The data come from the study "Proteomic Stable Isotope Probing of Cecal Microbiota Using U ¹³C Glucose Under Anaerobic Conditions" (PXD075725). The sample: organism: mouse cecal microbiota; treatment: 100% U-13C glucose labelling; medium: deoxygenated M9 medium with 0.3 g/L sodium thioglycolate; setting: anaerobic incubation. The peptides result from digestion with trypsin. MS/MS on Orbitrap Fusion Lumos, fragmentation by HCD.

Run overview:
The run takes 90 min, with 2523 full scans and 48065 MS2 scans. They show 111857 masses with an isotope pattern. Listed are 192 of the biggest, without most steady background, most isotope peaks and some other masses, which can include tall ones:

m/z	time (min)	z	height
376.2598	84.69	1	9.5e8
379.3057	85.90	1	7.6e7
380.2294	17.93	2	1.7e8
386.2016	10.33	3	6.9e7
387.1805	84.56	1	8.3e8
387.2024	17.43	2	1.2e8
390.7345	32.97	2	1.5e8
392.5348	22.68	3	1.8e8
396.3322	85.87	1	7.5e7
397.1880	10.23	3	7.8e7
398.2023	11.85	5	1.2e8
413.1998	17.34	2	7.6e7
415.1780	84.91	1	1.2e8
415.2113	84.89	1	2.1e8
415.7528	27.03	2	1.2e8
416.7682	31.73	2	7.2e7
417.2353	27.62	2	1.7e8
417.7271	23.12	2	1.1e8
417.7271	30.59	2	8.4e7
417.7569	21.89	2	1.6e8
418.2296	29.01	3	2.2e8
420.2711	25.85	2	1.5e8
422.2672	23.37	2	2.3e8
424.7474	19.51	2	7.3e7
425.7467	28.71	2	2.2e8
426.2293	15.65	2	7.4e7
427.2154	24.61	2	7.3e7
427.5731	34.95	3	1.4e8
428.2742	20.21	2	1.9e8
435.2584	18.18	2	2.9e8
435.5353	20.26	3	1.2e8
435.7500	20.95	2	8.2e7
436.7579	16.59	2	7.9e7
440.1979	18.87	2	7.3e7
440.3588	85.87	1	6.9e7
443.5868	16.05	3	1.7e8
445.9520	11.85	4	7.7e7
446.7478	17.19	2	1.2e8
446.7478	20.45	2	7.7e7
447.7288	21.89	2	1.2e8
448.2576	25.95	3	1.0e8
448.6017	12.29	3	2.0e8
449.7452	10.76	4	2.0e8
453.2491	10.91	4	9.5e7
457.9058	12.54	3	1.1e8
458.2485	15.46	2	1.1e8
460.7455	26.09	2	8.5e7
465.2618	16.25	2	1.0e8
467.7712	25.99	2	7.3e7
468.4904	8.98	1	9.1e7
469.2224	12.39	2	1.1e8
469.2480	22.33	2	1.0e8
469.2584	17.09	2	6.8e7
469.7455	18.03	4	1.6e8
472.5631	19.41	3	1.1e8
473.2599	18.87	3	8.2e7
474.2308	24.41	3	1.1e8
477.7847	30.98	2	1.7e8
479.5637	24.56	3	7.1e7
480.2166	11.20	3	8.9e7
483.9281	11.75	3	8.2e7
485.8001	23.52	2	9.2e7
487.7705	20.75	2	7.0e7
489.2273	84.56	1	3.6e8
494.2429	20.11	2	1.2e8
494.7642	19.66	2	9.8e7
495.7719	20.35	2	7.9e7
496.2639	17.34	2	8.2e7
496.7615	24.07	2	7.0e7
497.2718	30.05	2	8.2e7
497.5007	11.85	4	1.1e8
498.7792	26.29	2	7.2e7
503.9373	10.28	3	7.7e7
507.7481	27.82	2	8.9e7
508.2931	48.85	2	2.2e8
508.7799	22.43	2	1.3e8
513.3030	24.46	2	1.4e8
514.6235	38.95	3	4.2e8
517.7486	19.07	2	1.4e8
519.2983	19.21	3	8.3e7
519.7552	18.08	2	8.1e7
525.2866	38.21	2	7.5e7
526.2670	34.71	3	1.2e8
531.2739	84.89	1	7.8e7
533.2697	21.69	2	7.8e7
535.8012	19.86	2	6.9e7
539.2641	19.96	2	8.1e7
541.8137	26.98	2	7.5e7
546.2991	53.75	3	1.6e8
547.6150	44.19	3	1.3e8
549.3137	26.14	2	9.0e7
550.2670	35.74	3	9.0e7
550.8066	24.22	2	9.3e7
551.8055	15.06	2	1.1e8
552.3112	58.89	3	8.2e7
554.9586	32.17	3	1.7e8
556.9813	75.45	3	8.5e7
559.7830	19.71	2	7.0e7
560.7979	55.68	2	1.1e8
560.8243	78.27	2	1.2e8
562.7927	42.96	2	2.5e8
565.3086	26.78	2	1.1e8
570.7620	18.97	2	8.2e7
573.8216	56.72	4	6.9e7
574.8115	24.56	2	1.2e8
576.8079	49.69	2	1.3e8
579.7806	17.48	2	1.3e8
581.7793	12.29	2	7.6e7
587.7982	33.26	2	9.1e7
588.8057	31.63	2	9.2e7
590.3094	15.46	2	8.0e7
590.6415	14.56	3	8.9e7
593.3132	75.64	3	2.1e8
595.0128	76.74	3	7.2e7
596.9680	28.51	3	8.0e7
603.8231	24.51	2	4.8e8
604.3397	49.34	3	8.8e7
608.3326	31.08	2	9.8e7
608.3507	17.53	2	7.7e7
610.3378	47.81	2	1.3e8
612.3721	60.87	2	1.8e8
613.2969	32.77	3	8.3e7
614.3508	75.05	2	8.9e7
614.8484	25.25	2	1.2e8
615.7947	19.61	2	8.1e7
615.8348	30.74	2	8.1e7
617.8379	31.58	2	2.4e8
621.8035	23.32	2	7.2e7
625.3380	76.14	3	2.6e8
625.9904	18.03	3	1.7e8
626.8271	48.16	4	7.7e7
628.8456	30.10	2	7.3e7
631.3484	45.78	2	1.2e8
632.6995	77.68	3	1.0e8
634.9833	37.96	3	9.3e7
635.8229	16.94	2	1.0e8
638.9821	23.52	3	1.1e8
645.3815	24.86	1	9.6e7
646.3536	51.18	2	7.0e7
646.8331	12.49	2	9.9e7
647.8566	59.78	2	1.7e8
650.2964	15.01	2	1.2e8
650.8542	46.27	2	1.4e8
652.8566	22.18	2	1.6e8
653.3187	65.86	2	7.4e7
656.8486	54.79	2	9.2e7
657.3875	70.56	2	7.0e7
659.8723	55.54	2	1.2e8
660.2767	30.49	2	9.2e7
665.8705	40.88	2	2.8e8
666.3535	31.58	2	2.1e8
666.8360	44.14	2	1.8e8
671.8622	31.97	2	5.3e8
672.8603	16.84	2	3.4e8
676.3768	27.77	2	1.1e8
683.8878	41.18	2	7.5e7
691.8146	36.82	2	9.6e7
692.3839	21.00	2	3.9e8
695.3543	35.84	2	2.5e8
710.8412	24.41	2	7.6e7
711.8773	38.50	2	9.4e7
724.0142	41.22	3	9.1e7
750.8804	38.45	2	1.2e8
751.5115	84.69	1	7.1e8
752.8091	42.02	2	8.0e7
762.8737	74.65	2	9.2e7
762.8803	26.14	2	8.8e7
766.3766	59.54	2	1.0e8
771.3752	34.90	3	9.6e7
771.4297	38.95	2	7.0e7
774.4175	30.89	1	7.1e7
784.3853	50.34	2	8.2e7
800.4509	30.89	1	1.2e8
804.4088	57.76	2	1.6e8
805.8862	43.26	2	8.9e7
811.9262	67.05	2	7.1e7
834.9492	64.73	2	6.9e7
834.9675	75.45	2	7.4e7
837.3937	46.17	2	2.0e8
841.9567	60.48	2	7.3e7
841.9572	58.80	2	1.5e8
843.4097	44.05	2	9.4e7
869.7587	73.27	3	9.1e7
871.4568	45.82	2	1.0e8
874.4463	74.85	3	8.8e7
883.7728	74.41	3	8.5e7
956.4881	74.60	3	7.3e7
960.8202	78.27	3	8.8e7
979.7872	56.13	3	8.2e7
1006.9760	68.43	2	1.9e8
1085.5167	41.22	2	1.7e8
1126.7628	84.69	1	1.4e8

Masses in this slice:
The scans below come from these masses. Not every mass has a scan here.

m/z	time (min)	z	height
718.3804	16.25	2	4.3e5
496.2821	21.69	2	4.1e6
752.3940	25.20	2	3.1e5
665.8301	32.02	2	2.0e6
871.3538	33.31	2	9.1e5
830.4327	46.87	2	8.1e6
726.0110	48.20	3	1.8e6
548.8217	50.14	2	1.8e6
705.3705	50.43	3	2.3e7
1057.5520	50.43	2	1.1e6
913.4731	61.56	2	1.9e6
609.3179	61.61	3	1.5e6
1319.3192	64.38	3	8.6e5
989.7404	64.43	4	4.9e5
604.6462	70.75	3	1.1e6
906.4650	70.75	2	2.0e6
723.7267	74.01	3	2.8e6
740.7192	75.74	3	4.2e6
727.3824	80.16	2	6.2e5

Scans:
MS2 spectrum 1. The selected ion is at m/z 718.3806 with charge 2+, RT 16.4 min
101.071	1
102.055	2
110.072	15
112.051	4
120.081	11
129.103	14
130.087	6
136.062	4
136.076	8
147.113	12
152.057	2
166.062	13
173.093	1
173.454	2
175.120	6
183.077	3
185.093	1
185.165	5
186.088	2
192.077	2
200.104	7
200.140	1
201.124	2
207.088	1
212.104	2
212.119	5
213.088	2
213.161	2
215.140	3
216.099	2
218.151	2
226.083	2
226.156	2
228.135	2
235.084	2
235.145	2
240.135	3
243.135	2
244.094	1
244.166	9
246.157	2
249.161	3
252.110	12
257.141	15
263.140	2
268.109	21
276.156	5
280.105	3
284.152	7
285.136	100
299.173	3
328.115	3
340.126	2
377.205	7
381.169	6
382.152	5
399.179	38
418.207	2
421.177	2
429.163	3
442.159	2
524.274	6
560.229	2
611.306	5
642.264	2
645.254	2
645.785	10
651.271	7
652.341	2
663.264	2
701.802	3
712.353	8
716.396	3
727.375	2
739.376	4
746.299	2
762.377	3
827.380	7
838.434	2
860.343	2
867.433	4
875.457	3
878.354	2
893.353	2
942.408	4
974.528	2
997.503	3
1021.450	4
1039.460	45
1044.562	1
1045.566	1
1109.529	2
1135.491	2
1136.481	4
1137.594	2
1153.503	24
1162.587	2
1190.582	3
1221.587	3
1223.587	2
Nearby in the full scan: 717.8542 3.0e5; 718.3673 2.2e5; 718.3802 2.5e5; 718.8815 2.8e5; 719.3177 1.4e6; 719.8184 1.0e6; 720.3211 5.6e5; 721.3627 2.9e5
Best hit: AQVYVLTKDEGGR
Posterior probability: 60%
Peak labels: 136.076 -> imm(Y) | 200.104 -> b2 | 175.120 -> y1 | 875.457 -> y8 | 299.173 -> b3 | 762.377 -> y7 | 183.077 -> b2-NH3 | 1137.594 -> y10 | 974.528 -> y9 | 102.055 -> imm(E) | 418.207 -> y4 | 101.071 -> imm(Q)

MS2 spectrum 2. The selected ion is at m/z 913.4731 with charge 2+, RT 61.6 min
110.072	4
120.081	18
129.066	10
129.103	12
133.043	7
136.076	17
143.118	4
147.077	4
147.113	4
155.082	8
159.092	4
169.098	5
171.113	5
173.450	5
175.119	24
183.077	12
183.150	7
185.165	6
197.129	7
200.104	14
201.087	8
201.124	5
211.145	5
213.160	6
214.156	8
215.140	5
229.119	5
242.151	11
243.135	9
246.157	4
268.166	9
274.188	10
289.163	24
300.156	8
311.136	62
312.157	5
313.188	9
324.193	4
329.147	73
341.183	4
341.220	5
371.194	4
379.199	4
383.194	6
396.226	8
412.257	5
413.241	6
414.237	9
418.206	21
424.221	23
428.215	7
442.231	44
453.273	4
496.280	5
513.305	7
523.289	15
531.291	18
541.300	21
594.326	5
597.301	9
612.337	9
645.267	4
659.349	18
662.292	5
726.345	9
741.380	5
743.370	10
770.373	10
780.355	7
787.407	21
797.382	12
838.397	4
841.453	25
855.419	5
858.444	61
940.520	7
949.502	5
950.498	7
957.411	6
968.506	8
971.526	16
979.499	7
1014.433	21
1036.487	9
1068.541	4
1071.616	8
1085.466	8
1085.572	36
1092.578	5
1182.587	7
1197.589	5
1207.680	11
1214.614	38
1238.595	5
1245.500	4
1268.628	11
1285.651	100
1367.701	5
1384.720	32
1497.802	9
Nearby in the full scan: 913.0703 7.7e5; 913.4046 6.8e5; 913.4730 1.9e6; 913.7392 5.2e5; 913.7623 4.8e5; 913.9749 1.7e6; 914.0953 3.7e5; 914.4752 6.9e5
Best hit: unassigned

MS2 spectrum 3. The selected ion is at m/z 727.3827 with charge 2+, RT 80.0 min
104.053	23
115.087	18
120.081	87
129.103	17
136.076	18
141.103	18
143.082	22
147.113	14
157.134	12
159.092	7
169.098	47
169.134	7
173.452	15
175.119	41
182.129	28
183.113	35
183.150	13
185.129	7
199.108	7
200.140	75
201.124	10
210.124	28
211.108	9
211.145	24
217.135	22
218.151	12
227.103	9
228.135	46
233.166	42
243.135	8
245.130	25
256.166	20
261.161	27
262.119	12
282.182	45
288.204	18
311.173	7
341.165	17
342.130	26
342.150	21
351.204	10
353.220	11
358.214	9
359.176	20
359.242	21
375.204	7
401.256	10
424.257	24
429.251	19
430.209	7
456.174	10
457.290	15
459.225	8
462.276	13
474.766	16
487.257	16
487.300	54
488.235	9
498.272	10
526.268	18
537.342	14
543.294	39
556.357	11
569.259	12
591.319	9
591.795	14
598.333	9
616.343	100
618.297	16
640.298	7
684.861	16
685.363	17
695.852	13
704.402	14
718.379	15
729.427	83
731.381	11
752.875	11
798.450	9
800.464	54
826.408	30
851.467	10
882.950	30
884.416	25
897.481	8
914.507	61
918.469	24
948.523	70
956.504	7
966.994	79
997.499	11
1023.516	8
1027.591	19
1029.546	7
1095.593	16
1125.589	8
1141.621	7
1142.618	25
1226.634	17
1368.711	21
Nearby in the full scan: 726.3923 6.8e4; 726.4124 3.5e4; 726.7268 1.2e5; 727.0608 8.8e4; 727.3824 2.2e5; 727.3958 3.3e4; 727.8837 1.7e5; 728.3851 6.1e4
Best hit: QVMFPFLEMLAK
Posterior probability: 99%
Peak labels: 120.081 -> imm(F) | 200.140 -> a2 | 948.523 -> y8 | 228.135 -> b2 | 210.124 -> b2-H2O | 104.053 -> imm(M) | 342.150 -> b3-NH3 | 359.176 -> b3 | 129.103 -> y1-H2O | 341.165 -> b3-H2O | 1226.634 -> y10 | 1095.593 -> y9 | 474.766 -> y8++ | 487.257 -> internal PFLE | 618.297 -> internal PFLEM | 718.379 -> precursor-H2O++ | 147.113 -> y1 | 704.402 -> y6 | 462.276 -> y4 | 218.151 -> y2 | 731.381 -> internal PFLEML | 851.467 -> y7 | 201.124 -> y2-NH3 | 358.214 -> internal PFL | 488.235 -> b4-H2O | 211.108 -> b2-NH3 | 591.319 -> y5

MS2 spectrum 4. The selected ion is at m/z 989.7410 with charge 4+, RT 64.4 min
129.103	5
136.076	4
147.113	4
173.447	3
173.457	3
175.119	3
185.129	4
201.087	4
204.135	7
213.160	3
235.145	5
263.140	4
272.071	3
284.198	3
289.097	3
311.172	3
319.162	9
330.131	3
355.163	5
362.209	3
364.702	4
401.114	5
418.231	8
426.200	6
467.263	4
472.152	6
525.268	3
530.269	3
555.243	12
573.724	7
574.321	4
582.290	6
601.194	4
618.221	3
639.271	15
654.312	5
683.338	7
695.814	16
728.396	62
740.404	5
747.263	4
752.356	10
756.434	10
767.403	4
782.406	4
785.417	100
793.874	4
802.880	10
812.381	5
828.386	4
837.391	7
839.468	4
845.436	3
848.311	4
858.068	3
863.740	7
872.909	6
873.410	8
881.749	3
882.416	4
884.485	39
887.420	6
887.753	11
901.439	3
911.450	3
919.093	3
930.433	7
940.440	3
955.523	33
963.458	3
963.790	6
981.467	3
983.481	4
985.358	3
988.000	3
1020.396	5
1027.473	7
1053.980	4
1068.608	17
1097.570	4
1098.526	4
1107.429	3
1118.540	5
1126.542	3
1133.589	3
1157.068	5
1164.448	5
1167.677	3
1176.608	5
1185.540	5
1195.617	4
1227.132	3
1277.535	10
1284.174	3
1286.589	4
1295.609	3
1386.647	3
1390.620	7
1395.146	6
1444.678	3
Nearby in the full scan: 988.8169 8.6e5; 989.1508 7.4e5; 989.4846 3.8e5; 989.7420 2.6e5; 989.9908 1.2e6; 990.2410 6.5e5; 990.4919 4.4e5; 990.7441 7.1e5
Best hit: QC(cam)EAEETTASGIILTSASQEKPQEAEVIAVGPGGVVDGK
Posterior probability: 99%
Peak labels: 785.417 -> y9 | 728.396 -> y8 | 884.485 -> y10 | 955.523 -> y11 | 1068.608 -> y12 | 555.243 -> internal PQEAE | 1277.535 -> b12 | 319.162 -> y3 | 418.231 -> y4 | 1390.620 -> b13 | 204.135 -> y2 | 1395.146 -> b26++ | 472.152 -> b4-NH3 | 426.200 -> internal PQEA | 355.163 -> internal PQE | 1020.396 -> b9 | 654.312 -> internal PQEAEV | 1176.608 -> y24++ | 1164.448 -> b11 | 401.114 -> b3-NH3 | 129.103 -> y1-H2O | 767.403 -> y9-H2O | 1286.589 -> b24-NH3++ | 1097.570 -> y22++ | 201.087 -> internal EA | 185.129 -> internal IA | 574.321 -> y6 | 747.263 -> b6 | 147.113 -> y1 | 601.194 -> b5-NH3 | 848.311 -> b7 | 364.702 -> y8++ | 525.268 -> internal PGGVVD | 330.131 -> internal EAE | 1107.429 -> b10 | 284.198 -> internal GII | 1227.132 -> y25++ | 1167.677 -> y13 | 618.221 -> b5 | 272.071 -> b2-NH3 | 1444.678 -> b27++ | 213.160 -> internal VI | 289.097 -> b2 | 311.172 -> internal VGPG

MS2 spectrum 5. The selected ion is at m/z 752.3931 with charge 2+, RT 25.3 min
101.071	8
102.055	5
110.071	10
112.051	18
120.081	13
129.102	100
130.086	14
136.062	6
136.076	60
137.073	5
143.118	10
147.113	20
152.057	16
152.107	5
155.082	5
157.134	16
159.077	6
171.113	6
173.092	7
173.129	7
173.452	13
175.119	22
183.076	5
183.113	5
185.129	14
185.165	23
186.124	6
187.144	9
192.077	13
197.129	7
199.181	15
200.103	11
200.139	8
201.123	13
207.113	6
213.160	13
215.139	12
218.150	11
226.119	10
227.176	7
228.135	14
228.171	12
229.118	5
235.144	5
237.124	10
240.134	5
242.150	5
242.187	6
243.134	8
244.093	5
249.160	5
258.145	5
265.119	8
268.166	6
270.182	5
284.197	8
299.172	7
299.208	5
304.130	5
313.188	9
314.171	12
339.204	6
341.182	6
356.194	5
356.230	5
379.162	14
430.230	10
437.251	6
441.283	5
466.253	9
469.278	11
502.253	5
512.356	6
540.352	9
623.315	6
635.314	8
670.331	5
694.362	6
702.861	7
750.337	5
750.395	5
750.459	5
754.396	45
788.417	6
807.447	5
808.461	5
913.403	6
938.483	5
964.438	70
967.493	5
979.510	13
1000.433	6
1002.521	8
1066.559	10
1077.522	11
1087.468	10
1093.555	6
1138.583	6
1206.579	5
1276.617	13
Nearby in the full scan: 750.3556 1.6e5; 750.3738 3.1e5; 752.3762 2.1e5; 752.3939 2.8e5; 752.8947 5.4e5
Best hit: VKAQLPEDADVYR
Posterior probability: 90%
Peak labels: 964.438 -> y8 | 136.076 -> imm(Y) | 175.119 -> y1 | 1276.617 -> y11 | 228.171 -> b2 | 1077.522 -> y9 | 313.188 -> internal AQL | 540.352 -> b5 | 101.071 -> imm(Q) | 702.861 -> y12++ | 623.315 -> y5 | 437.251 -> y3 | 512.356 -> a5 | 339.204 -> internal QLP | 299.208 -> b3 | 441.283 -> internal KAQL | 102.055 -> imm(E)

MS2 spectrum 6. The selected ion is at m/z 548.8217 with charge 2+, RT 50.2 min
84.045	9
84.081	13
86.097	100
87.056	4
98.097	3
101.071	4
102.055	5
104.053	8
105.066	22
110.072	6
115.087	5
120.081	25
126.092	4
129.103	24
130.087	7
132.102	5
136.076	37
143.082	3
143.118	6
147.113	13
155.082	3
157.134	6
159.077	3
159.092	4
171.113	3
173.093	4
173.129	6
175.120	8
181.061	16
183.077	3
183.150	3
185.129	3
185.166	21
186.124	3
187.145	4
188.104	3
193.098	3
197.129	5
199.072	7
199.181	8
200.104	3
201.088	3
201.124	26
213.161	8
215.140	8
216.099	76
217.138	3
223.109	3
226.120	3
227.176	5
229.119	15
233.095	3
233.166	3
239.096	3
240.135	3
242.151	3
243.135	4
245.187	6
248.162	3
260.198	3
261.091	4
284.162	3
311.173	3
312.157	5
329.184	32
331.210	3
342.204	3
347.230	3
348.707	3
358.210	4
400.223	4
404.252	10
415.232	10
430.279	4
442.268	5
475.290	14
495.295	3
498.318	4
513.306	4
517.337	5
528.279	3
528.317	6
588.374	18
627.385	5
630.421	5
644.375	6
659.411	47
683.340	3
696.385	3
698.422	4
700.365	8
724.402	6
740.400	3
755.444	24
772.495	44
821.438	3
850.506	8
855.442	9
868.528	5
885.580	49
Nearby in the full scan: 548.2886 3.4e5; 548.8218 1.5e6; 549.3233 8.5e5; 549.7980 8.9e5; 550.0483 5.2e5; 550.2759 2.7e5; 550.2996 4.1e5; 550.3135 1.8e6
Best hit: DLIGAVIGPGGK
Posterior probability: 99%
Peak labels: 86.097 -> imm(L/I) | 201.124 -> a2 | 129.103 -> y1-H2O | 755.444 -> y9 | 229.119 -> b2 | 84.081 -> imm(K-NH3) | 147.113 -> y1 | 415.232 -> y5 | 130.087 -> y1-NH3 | 528.317 -> y6 | 868.528 -> y10 | 627.385 -> y7 | 358.210 -> y4 | 698.422 -> y8 | 186.124 -> y2-H2O | 342.204 -> b3 | 242.151 -> internal IGA

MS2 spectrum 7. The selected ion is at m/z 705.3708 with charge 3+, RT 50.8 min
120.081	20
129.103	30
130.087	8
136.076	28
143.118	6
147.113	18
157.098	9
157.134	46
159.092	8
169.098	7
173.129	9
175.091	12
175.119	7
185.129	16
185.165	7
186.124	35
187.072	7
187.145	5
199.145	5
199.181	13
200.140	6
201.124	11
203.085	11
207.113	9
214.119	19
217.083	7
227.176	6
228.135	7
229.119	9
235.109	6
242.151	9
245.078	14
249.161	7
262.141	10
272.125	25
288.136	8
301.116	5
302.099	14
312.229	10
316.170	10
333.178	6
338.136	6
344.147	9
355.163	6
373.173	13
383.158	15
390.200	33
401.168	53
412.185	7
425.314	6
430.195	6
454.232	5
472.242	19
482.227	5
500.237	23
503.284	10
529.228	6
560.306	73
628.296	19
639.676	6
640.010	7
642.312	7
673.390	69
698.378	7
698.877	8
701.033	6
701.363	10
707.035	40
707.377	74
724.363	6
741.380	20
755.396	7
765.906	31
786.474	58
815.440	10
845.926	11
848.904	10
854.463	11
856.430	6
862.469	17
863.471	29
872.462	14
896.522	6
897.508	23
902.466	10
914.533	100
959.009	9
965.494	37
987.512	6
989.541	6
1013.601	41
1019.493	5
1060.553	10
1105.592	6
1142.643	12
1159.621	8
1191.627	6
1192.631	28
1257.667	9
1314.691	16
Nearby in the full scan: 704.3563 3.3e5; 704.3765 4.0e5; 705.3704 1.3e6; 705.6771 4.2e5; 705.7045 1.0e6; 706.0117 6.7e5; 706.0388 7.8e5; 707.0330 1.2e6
Best hit: ALGENVGNSLVEEDKIDLAK
Posterior probability: 90%
Peak labels: 157.134 -> a2 | 965.494 -> y18++ | 765.906 -> y14++ | 129.103 -> y1-H2O | 147.113 -> y1 | 185.129 -> b2 | 872.462 -> y16++ | 201.124 -> y2-NH3 | 815.440 -> y15++ | 1060.553 -> y9 | 242.151 -> b3 | 130.087 -> y1-NH3 | 1159.621 -> y10 | 200.140 -> y2-H2O

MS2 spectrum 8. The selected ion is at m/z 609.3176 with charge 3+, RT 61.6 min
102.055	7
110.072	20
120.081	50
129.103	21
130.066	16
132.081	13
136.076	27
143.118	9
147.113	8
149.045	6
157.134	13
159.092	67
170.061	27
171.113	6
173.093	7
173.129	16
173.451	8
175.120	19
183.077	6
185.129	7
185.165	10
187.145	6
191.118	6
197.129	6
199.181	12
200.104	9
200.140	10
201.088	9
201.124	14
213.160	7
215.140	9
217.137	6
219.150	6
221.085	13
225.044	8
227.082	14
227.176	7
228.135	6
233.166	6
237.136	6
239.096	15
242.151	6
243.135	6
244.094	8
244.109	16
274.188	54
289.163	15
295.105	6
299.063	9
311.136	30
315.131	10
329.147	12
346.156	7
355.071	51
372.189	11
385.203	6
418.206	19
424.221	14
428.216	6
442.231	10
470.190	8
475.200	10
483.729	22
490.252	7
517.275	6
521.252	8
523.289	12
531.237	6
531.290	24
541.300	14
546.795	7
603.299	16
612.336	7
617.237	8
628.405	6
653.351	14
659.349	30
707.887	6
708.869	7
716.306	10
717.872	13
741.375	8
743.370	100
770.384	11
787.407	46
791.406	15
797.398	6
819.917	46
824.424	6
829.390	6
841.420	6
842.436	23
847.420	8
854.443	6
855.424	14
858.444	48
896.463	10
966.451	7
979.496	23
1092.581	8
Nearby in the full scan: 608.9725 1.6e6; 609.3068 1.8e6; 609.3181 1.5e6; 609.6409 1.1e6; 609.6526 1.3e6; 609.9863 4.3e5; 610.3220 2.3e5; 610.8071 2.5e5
Best hit: no confident match

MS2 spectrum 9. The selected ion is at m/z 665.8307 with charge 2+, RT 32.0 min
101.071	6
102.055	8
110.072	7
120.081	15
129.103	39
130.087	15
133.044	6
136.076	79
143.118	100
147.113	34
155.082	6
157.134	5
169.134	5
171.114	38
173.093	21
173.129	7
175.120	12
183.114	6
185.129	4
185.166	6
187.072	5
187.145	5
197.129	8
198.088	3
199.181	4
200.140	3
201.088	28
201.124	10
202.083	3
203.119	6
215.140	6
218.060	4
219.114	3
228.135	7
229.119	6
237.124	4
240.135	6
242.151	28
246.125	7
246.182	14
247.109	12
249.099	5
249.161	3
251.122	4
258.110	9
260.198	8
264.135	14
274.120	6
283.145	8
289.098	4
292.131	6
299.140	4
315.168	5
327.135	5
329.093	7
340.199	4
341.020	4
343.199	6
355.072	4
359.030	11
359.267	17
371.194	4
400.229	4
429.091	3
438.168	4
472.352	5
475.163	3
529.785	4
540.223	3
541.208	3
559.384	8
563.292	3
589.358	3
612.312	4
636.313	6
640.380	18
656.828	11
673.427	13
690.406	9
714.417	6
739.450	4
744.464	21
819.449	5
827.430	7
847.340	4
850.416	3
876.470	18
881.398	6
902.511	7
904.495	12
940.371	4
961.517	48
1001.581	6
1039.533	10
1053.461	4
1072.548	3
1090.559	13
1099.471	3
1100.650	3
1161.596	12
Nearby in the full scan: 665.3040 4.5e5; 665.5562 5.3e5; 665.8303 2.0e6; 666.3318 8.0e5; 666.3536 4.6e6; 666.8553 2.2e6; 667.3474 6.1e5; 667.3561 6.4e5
Best hit: QYYGETSEILK
Posterior probability: 99%
Peak labels: 136.076 -> imm(Y) | 129.103 -> y1-H2O | 147.113 -> y1 | 876.470 -> y8 | 130.087 -> y1-NH3 | 264.135 -> a2 | 656.828 -> precursor-H2O++ | 1039.533 -> y9 | 690.406 -> y6 | 102.055 -> imm(E) | 260.198 -> y2 | 274.120 -> b2-H2O | 101.071 -> a1 | 292.131 -> b2 | 819.449 -> y7 | 940.371 -> b8-H2O | 1053.461 -> b9-H2O | 438.168 -> b3-NH3 | 589.358 -> y5
Likely co-fragmented peptide: GIAEGC(cam)ANSILVK [z=2] - 171.114 -> b2 | 242.151 -> b3 | 246.182 -> y2 | 359.267 -> y3 | 371.194 -> b4 | 472.352 -> y4 | 559.384 -> y5 | 673.427 -> y6 | 744.464 -> y7 | 904.495 -> y8 | 961.517 -> y9 | 1090.559 -> y10 | 1161.596 -> y11

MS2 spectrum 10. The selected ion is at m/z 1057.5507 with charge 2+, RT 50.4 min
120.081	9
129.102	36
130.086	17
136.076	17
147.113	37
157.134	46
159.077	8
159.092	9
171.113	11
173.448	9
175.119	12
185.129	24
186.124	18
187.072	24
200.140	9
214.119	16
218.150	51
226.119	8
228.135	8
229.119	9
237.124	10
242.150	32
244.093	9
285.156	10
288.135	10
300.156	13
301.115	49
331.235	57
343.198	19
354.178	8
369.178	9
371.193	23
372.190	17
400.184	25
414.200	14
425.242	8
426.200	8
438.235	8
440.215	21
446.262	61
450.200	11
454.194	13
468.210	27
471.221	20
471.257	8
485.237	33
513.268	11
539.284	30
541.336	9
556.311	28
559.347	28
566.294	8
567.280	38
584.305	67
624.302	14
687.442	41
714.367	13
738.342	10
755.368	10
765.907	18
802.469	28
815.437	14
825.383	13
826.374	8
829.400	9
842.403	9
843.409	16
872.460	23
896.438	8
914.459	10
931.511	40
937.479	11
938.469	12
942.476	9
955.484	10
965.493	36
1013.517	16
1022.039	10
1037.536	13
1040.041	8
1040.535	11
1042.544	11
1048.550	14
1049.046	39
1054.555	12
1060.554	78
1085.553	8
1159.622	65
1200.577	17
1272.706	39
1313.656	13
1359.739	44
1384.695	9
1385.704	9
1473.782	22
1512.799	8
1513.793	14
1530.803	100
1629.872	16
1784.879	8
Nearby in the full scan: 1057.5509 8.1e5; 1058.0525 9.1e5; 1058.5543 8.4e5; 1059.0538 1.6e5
The same neutral mass as scan 7, at another charge and at about the same time. The peaks in common include that scan's b3, y1, y9, y10, y14++, y15++, y16++ and y18++.
Best hit: ALGENVGNSLVEEDKIDLAK
Posterior probability: 99%
Peak labels: 1530.803 -> y14 | 1060.554 -> y9 | 584.305 -> b6 | 1159.622 -> y10 | 446.262 -> y4 | 331.235 -> y3 | 218.150 -> y2 | 301.115 -> internal GEN | 157.134 -> a2 | 1359.739 -> y12 | 687.442 -> y6 | 931.511 -> y8 | 1272.706 -> y11 | 1049.046 -> precursor-NH3++ | 567.280 -> b6-NH3 | 147.113 -> y1 | 129.102 -> y1-H2O | 965.493 -> y18++ | 485.237 -> b5 | 242.150 -> b3 | 556.311 -> a6 | 559.347 -> y5 | 802.469 -> y7 | 468.210 -> b5-NH3 | 400.184 -> internal GENV | 187.072 -> internal GE | 185.129 -> b2 | 371.193 -> b4 | 872.460 -> y16++ | 1473.782 -> y13 | 343.198 -> a4 | 186.124 -> internal NV-CO | 765.907 -> y14++ | 372.190 -> internal GNSL | 130.086 -> y1-NH3 | 214.119 -> internal NV | 1013.517 -> y19-NH3++ | 1629.872 -> y15 | 624.302 -> b7-NH3 | 414.200 -> internal LGEN | 1048.550 -> precursor-H2O++ | 1513.793 -> y14-H2O M+1 | 815.437 -> y15++ | 300.156 -> internal LGE | 825.383 -> b9-NH3 | 1037.536 -> b11-NH3 | 1054.555 -> b11 | 1042.544 -> y9-H2O | 937.479 -> b10-H2O | 171.113 -> internal LG | 1022.039 -> y19++ | 955.484 -> b10 | 738.342 -> b8-NH3 | 755.368 -> b8 | 541.336 -> y5-H2O | 842.403 -> b9 | 200.140 -> y2-H2O | 244.093 -> internal EN | 229.119 -> internal VE | 566.294 -> b6-H2O | 1512.799 -> y14-H2O | 159.077 -> internal GE-CO

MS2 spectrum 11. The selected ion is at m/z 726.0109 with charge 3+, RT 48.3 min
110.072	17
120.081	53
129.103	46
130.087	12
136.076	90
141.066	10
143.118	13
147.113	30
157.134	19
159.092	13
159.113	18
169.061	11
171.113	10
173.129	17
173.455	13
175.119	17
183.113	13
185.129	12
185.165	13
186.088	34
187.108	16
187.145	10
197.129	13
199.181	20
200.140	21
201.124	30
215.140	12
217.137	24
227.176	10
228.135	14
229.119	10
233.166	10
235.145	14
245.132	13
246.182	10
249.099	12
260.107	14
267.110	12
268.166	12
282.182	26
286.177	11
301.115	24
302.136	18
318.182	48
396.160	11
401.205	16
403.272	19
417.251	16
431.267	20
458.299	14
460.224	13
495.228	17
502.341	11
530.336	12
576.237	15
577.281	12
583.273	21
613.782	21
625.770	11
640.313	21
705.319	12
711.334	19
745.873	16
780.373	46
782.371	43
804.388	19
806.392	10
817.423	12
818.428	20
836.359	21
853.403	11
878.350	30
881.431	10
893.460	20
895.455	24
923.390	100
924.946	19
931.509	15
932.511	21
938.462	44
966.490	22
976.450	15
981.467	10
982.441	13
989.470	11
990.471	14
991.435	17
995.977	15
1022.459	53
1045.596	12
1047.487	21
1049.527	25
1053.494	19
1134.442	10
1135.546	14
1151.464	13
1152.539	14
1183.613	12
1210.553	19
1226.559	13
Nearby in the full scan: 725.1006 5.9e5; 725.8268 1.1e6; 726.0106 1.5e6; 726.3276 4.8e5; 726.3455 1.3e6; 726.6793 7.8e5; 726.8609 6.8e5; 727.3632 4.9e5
Best hit: ANDPATADKYYAIAQSYADK
Posterior probability: 90%
Peak labels: 136.076 -> imm(Y) | 129.103 -> y1-H2O | 938.462 -> y17++ | 782.371 -> y7 | 186.088 -> b2 | 147.113 -> y1 | 301.115 -> b3 | 895.455 -> y8 | 966.490 -> y9 | 583.273 -> y5 | 711.334 -> y6 | 995.977 -> y18++ | 130.087 -> y1-NH3 | 169.061 -> b2-NH3 | 881.431 -> y16-NH3++

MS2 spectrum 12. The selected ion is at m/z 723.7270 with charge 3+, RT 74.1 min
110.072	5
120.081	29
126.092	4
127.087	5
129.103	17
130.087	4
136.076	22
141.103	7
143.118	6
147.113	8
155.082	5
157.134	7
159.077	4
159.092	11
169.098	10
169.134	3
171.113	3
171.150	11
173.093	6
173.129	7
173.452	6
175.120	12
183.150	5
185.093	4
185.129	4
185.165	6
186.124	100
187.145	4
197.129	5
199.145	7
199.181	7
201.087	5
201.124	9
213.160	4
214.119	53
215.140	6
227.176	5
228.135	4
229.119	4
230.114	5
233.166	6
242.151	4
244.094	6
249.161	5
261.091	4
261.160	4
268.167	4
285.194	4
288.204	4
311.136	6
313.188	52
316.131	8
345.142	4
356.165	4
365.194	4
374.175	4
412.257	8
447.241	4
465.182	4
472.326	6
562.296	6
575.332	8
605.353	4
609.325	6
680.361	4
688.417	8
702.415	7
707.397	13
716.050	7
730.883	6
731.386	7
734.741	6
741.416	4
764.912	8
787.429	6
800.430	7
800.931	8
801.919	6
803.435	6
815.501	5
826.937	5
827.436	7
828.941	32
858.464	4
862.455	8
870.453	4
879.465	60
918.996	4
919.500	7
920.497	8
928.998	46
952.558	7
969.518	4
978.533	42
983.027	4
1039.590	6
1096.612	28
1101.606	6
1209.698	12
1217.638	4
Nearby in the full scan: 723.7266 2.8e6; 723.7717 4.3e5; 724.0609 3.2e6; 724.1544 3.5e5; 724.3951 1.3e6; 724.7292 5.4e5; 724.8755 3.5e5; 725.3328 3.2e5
Best hit: NVVVTGADGFIGSHLTEALLR
Posterior probability: 99%
Peak labels: 186.124 -> a2 | 879.465 -> y17++ | 214.119 -> b2 | 313.188 -> b3 | 928.998 -> y18++ | 978.533 -> y19++ | 828.941 -> y16++ | 120.081 -> imm(F) | 1096.612 -> y10 | 707.397 -> y13++ | 175.120 -> y1 | 1209.698 -> y11 | 171.150 -> internal VV-CO | 201.124 -> internal VT | 412.257 -> b4 | 800.931 -> y15++ M+1 | 764.912 -> y14++ | 157.134 -> internal AL-CO | 173.129 -> internal VT-CO | 800.430 -> y15++ | 952.558 -> y8 | 702.415 -> y6 | 199.181 -> internal LL-CO | 199.145 -> internal VV | 215.140 -> internal LT | 472.326 -> y4 | 244.094 -> internal GAD | 1039.590 -> y9 | 143.118 -> internal IG-CO | 233.166 -> internal FI-CO | 173.093 -> internal EA-CO | 815.501 -> y7 | 110.072 -> imm(H) | 201.087 -> internal EA | 227.176 -> internal LL | 230.114 -> internal TGA | 197.129 -> internal LT-H2O | 288.204 -> y2 | 870.453 -> y17-H2O++ | 185.129 -> internal AL | 605.353 -> y11++ | 345.142 -> internal TGAD | 187.145 -> internal LT-CO | 261.160 -> internal FI | 159.077 -> internal TG | 285.194 -> a3 | 171.113 -> internal IG

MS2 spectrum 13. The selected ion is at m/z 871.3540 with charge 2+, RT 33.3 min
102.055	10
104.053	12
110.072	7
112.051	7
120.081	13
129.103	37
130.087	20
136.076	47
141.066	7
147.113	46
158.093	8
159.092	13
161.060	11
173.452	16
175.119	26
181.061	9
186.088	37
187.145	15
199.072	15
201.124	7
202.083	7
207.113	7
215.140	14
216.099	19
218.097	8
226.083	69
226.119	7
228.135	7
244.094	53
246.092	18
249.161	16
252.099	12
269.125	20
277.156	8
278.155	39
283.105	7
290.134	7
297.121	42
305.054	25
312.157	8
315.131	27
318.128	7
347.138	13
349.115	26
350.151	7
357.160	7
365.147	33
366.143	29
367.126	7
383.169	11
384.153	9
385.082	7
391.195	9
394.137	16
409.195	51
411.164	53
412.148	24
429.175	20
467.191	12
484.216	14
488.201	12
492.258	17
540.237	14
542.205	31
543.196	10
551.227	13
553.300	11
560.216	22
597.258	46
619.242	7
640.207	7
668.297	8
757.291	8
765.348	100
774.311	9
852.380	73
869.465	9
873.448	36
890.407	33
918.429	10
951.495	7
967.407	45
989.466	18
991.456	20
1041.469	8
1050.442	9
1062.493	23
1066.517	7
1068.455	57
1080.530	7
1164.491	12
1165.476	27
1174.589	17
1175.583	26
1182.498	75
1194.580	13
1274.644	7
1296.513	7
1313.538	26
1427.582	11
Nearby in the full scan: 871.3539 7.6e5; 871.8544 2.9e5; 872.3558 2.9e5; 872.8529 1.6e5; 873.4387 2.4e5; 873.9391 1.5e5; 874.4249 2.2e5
Best hit: ENANMNTDSPAGMMMK
Posterior probability: 99%
Peak labels: 765.348 -> y7 | 1182.498 -> y11 | 852.380 -> y8 | 226.083 -> b2-H2O | 1068.455 -> y10 | 411.164 -> b4-H2O | 244.094 -> b2 | 409.195 -> y3 | 597.258 -> y5 | 147.113 -> y1 | 967.407 -> y9 | 297.121 -> b3-H2O | 278.155 -> y2 | 129.103 -> y1-H2O | 186.088 -> internal NA | 542.205 -> b5-H2O | 315.131 -> b3 | 1165.476 -> y11-NH3 | 1313.538 -> y12 | 412.148 -> b4-NH3 | 560.216 -> b5 | 429.175 -> b4 | 130.087 -> y1-NH3 | 216.099 -> a2 | 246.092 -> internal NM | 540.237 -> y4 | 347.138 -> internal MNT | 104.053 -> imm(M) | 488.201 -> internal PAGMM | 1164.491 -> y11-H2O | 1427.582 -> y13 | 102.055 -> a1 | 1050.442 -> y10-H2O | 668.297 -> y6 | 757.291 -> b7-H2O | 218.097 -> internal NM-CO | 158.093 -> internal NA-CO | 619.242 -> internal PAGMMM | 357.160 -> internal PAGM | 1296.513 -> y12-NH3 | 226.119 -> internal PAG

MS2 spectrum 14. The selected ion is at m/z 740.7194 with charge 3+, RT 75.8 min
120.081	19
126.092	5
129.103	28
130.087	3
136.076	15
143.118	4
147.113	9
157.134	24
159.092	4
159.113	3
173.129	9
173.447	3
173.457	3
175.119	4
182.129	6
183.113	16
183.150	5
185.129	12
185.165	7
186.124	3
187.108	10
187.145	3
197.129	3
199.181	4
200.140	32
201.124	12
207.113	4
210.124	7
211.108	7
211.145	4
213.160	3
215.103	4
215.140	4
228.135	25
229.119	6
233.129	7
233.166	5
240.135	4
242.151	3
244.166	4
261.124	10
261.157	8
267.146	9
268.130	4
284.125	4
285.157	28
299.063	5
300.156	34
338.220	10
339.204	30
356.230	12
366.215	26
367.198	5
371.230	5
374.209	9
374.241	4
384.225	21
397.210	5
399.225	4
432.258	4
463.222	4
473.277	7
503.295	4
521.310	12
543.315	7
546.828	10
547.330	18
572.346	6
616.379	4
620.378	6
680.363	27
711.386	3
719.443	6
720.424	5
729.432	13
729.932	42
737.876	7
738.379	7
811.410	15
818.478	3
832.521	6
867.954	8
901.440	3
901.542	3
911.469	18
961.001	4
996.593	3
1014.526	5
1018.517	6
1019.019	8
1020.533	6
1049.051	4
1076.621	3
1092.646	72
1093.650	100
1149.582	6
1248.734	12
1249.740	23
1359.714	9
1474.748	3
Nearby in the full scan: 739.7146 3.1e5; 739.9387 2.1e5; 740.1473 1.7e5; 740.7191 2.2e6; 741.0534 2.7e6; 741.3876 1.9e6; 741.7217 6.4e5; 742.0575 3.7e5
Best hit: ALDVSIFDPIESDFKPIGEK
Posterior probability: 99%
Peak labels: 300.156 -> b3 | 129.103 -> y1-H2O | 680.363 -> y12++ | 157.134 -> a2 | 120.081 -> imm(F) | 911.469 -> y16++ | 811.410 -> y14++ | 185.129 -> b2 | 1359.714 -> y12 | 147.113 -> y1 | 1019.019 -> y18++ M+1 | 867.954 -> y15++ | 543.315 -> y5 | 738.379 -> y13++ M+1 | 737.876 -> y13++ | 1020.533 -> y9 | 1149.582 -> y10 | 1018.517 -> y18++ | 371.230 -> a4 | 397.210 -> internal PIGE | 399.225 -> b4 | 961.001 -> y17++ | 463.222 -> internal SIFD | 130.087 -> y1-NH3 | 818.478 -> y7 | 1474.748 -> y13

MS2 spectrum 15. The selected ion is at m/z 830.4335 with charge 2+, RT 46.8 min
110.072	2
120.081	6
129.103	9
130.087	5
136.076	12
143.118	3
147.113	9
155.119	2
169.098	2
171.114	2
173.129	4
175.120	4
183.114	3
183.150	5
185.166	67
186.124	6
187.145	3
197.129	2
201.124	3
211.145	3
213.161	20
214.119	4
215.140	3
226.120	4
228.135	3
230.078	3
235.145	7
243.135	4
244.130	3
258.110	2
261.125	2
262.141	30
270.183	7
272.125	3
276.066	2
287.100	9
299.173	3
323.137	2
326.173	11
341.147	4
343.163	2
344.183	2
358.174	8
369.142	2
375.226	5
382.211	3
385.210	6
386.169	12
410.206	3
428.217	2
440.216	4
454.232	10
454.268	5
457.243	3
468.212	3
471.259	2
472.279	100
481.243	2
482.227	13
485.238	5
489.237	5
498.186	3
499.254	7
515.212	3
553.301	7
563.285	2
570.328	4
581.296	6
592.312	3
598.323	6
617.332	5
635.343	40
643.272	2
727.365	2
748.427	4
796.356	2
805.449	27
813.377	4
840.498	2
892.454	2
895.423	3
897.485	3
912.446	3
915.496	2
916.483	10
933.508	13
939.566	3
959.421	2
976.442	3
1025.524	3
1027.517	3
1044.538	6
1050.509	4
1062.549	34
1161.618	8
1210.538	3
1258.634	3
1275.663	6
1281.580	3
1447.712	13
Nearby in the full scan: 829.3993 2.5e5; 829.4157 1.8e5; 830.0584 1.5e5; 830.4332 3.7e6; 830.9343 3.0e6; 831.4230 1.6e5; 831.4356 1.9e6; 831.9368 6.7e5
Best hit: LVGDNVEQGIYPIDK
Posterior probability: 99%
Peak labels: 472.279 -> y4 | 185.166 -> a2 | 635.343 -> y5 | 1062.549 -> y9 | 262.141 -> y2 | 805.449 -> y7 | 213.161 -> b2 | 482.227 -> b5-NH3 | 1447.712 -> y13 | 933.508 -> y8 | 386.169 -> internal VGDN | 136.076 -> imm(Y) | 326.173 -> internal PID | 916.483 -> y8-NH3 | 129.103 -> y1-H2O | 147.113 -> y1 | 287.100 -> internal GDN | 1161.618 -> y10 | 499.254 -> b5 | 270.183 -> b3 | 598.323 -> b6 | 385.210 -> b4 | 581.296 -> b6-NH3 | 186.124 -> internal NV-CO | 1044.538 -> y9-H2O | 1275.663 -> y11 | 375.226 -> y3 | 130.087 -> y1-NH3 | 183.150 -> internal PI-CO | 454.268 -> y4-H2O | 617.332 -> y5-H2O | 489.237 -> internal YPID | 748.427 -> y6 | 570.328 -> a6 | 214.119 -> internal NV | 244.130 -> y2-H2O | 912.446 -> b9 | 1258.634 -> y11-NH3 | 895.423 -> b9-NH3 | 143.118 -> internal GI-CO | 230.078 -> internal DN | 1025.524 -> b10 | 272.125 -> internal VGD | 211.145 -> internal PI | 299.173 -> internal QGI | 428.217 -> internal EQGI | 471.259 -> a5 | 261.125 -> internal YP | 915.496 -> y8-H2O | 258.110 -> internal EQ | 171.114 -> internal GI | 343.163 -> internal NVE | 727.365 -> b7 | 481.243 -> b5-H2O

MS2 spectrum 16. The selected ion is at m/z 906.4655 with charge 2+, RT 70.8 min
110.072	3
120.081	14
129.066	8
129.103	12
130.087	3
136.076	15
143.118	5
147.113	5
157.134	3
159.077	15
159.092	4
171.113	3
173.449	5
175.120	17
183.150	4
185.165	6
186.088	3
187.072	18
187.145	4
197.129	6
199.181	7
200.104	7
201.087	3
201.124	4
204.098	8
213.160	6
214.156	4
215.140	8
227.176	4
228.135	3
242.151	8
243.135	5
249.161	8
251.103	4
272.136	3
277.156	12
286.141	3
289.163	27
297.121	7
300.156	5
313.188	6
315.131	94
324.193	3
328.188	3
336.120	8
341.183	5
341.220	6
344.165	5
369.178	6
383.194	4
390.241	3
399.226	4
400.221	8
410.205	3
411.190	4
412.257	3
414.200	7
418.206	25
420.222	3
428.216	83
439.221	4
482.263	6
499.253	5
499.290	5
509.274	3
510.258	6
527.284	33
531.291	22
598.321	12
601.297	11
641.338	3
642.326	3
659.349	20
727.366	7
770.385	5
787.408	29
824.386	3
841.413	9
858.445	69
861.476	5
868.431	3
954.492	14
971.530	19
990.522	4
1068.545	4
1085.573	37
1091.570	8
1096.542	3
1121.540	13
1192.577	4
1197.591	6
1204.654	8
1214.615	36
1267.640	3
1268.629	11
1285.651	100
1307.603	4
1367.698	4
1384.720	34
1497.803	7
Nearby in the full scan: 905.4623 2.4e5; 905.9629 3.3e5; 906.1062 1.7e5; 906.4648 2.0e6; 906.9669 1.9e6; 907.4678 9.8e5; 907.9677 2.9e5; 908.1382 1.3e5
Best hit: DAQLVAENIAQQLENR
Posterior probability: 99%
Peak labels: 1285.651 -> y11 | 315.131 -> b3 | 428.216 -> b4 | 858.445 -> y7 | 1085.573 -> y9 | 1214.615 -> y10 | 1384.720 -> y12 | 527.284 -> b5 | 787.408 -> y6 | 289.163 -> y2 | 418.206 -> y3 | 531.291 -> y4 | 659.349 -> y5 | 971.530 -> y8 | 187.072 -> b2 | 175.120 -> y1 | 159.077 -> a2 | 954.492 -> b9 | 598.321 -> b6 | 1268.629 -> y11-NH3 | 841.413 -> b8 | 242.151 -> internal QL | 400.221 -> a4 | 215.140 -> internal LE-CO | 297.121 -> b3-H2O | 727.366 -> b7 | 200.104 -> internal AQ | 414.200 -> internal VAEN | 1497.803 -> y13 | 313.188 -> internal AQL | 510.258 -> b5-NH3 | 185.165 -> internal LV-CO | 341.220 -> internal QLV | 1197.591 -> y10-NH3 | 213.160 -> internal LV | 243.135 -> internal LE | 499.253 -> internal QQLE | 499.290 -> a5 | 143.118 -> internal VA-CO | 770.385 -> y6-NH3 | 300.156 -> internal VAE | 1068.545 -> y9-NH3 | 214.156 -> internal QL-CO | 1367.698 -> y12-NH3 | 411.190 -> b4-NH3 | 641.338 -> y5-H2O | 509.274 -> b5-H2O | 824.386 -> b8-NH3 | 228.135 -> internal NI | 412.257 -> internal AQLV | 171.113 -> internal VA | 272.136 -> y2-NH3 | 410.205 -> b4-H2O | 642.326 -> y5-NH3 | 201.087 -> internal AE | 1267.640 -> y11-H2O

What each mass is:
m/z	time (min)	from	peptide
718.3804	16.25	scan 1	AQVYVLTKDEGGR (uncertain)
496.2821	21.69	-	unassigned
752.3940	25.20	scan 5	VKAQLPEDADVYR
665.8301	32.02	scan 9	QYYGETSEILK
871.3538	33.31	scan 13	ENANMNTDSPAGMMMK
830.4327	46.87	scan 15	LVGDNVEQGIYPIDK
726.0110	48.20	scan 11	ANDPATADKYYAIAQSYADK
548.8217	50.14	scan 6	DLIGAVIGPGGK
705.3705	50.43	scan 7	ALGENVGNSLVEEDKIDLAK
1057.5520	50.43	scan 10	ALGENVGNSLVEEDKIDLAK
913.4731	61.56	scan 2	unassigned
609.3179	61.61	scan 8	unassigned
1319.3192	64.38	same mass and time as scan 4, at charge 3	QC(cam)EAEETTASGIILTSASQEKPQEAEVIAVGPGGVVDGK
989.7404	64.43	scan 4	QC(cam)EAEETTASGIILTSASQEKPQEAEVIAVGPGGVVDGK
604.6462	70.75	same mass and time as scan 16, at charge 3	DAQLVAENIAQQLENR
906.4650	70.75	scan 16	DAQLVAENIAQQLENR
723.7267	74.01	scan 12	NVVVTGADGFIGSHLTEALLR
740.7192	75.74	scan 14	ALDVSIFDPIESDFKPIGEK
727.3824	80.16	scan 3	QVMFPFLEMLAK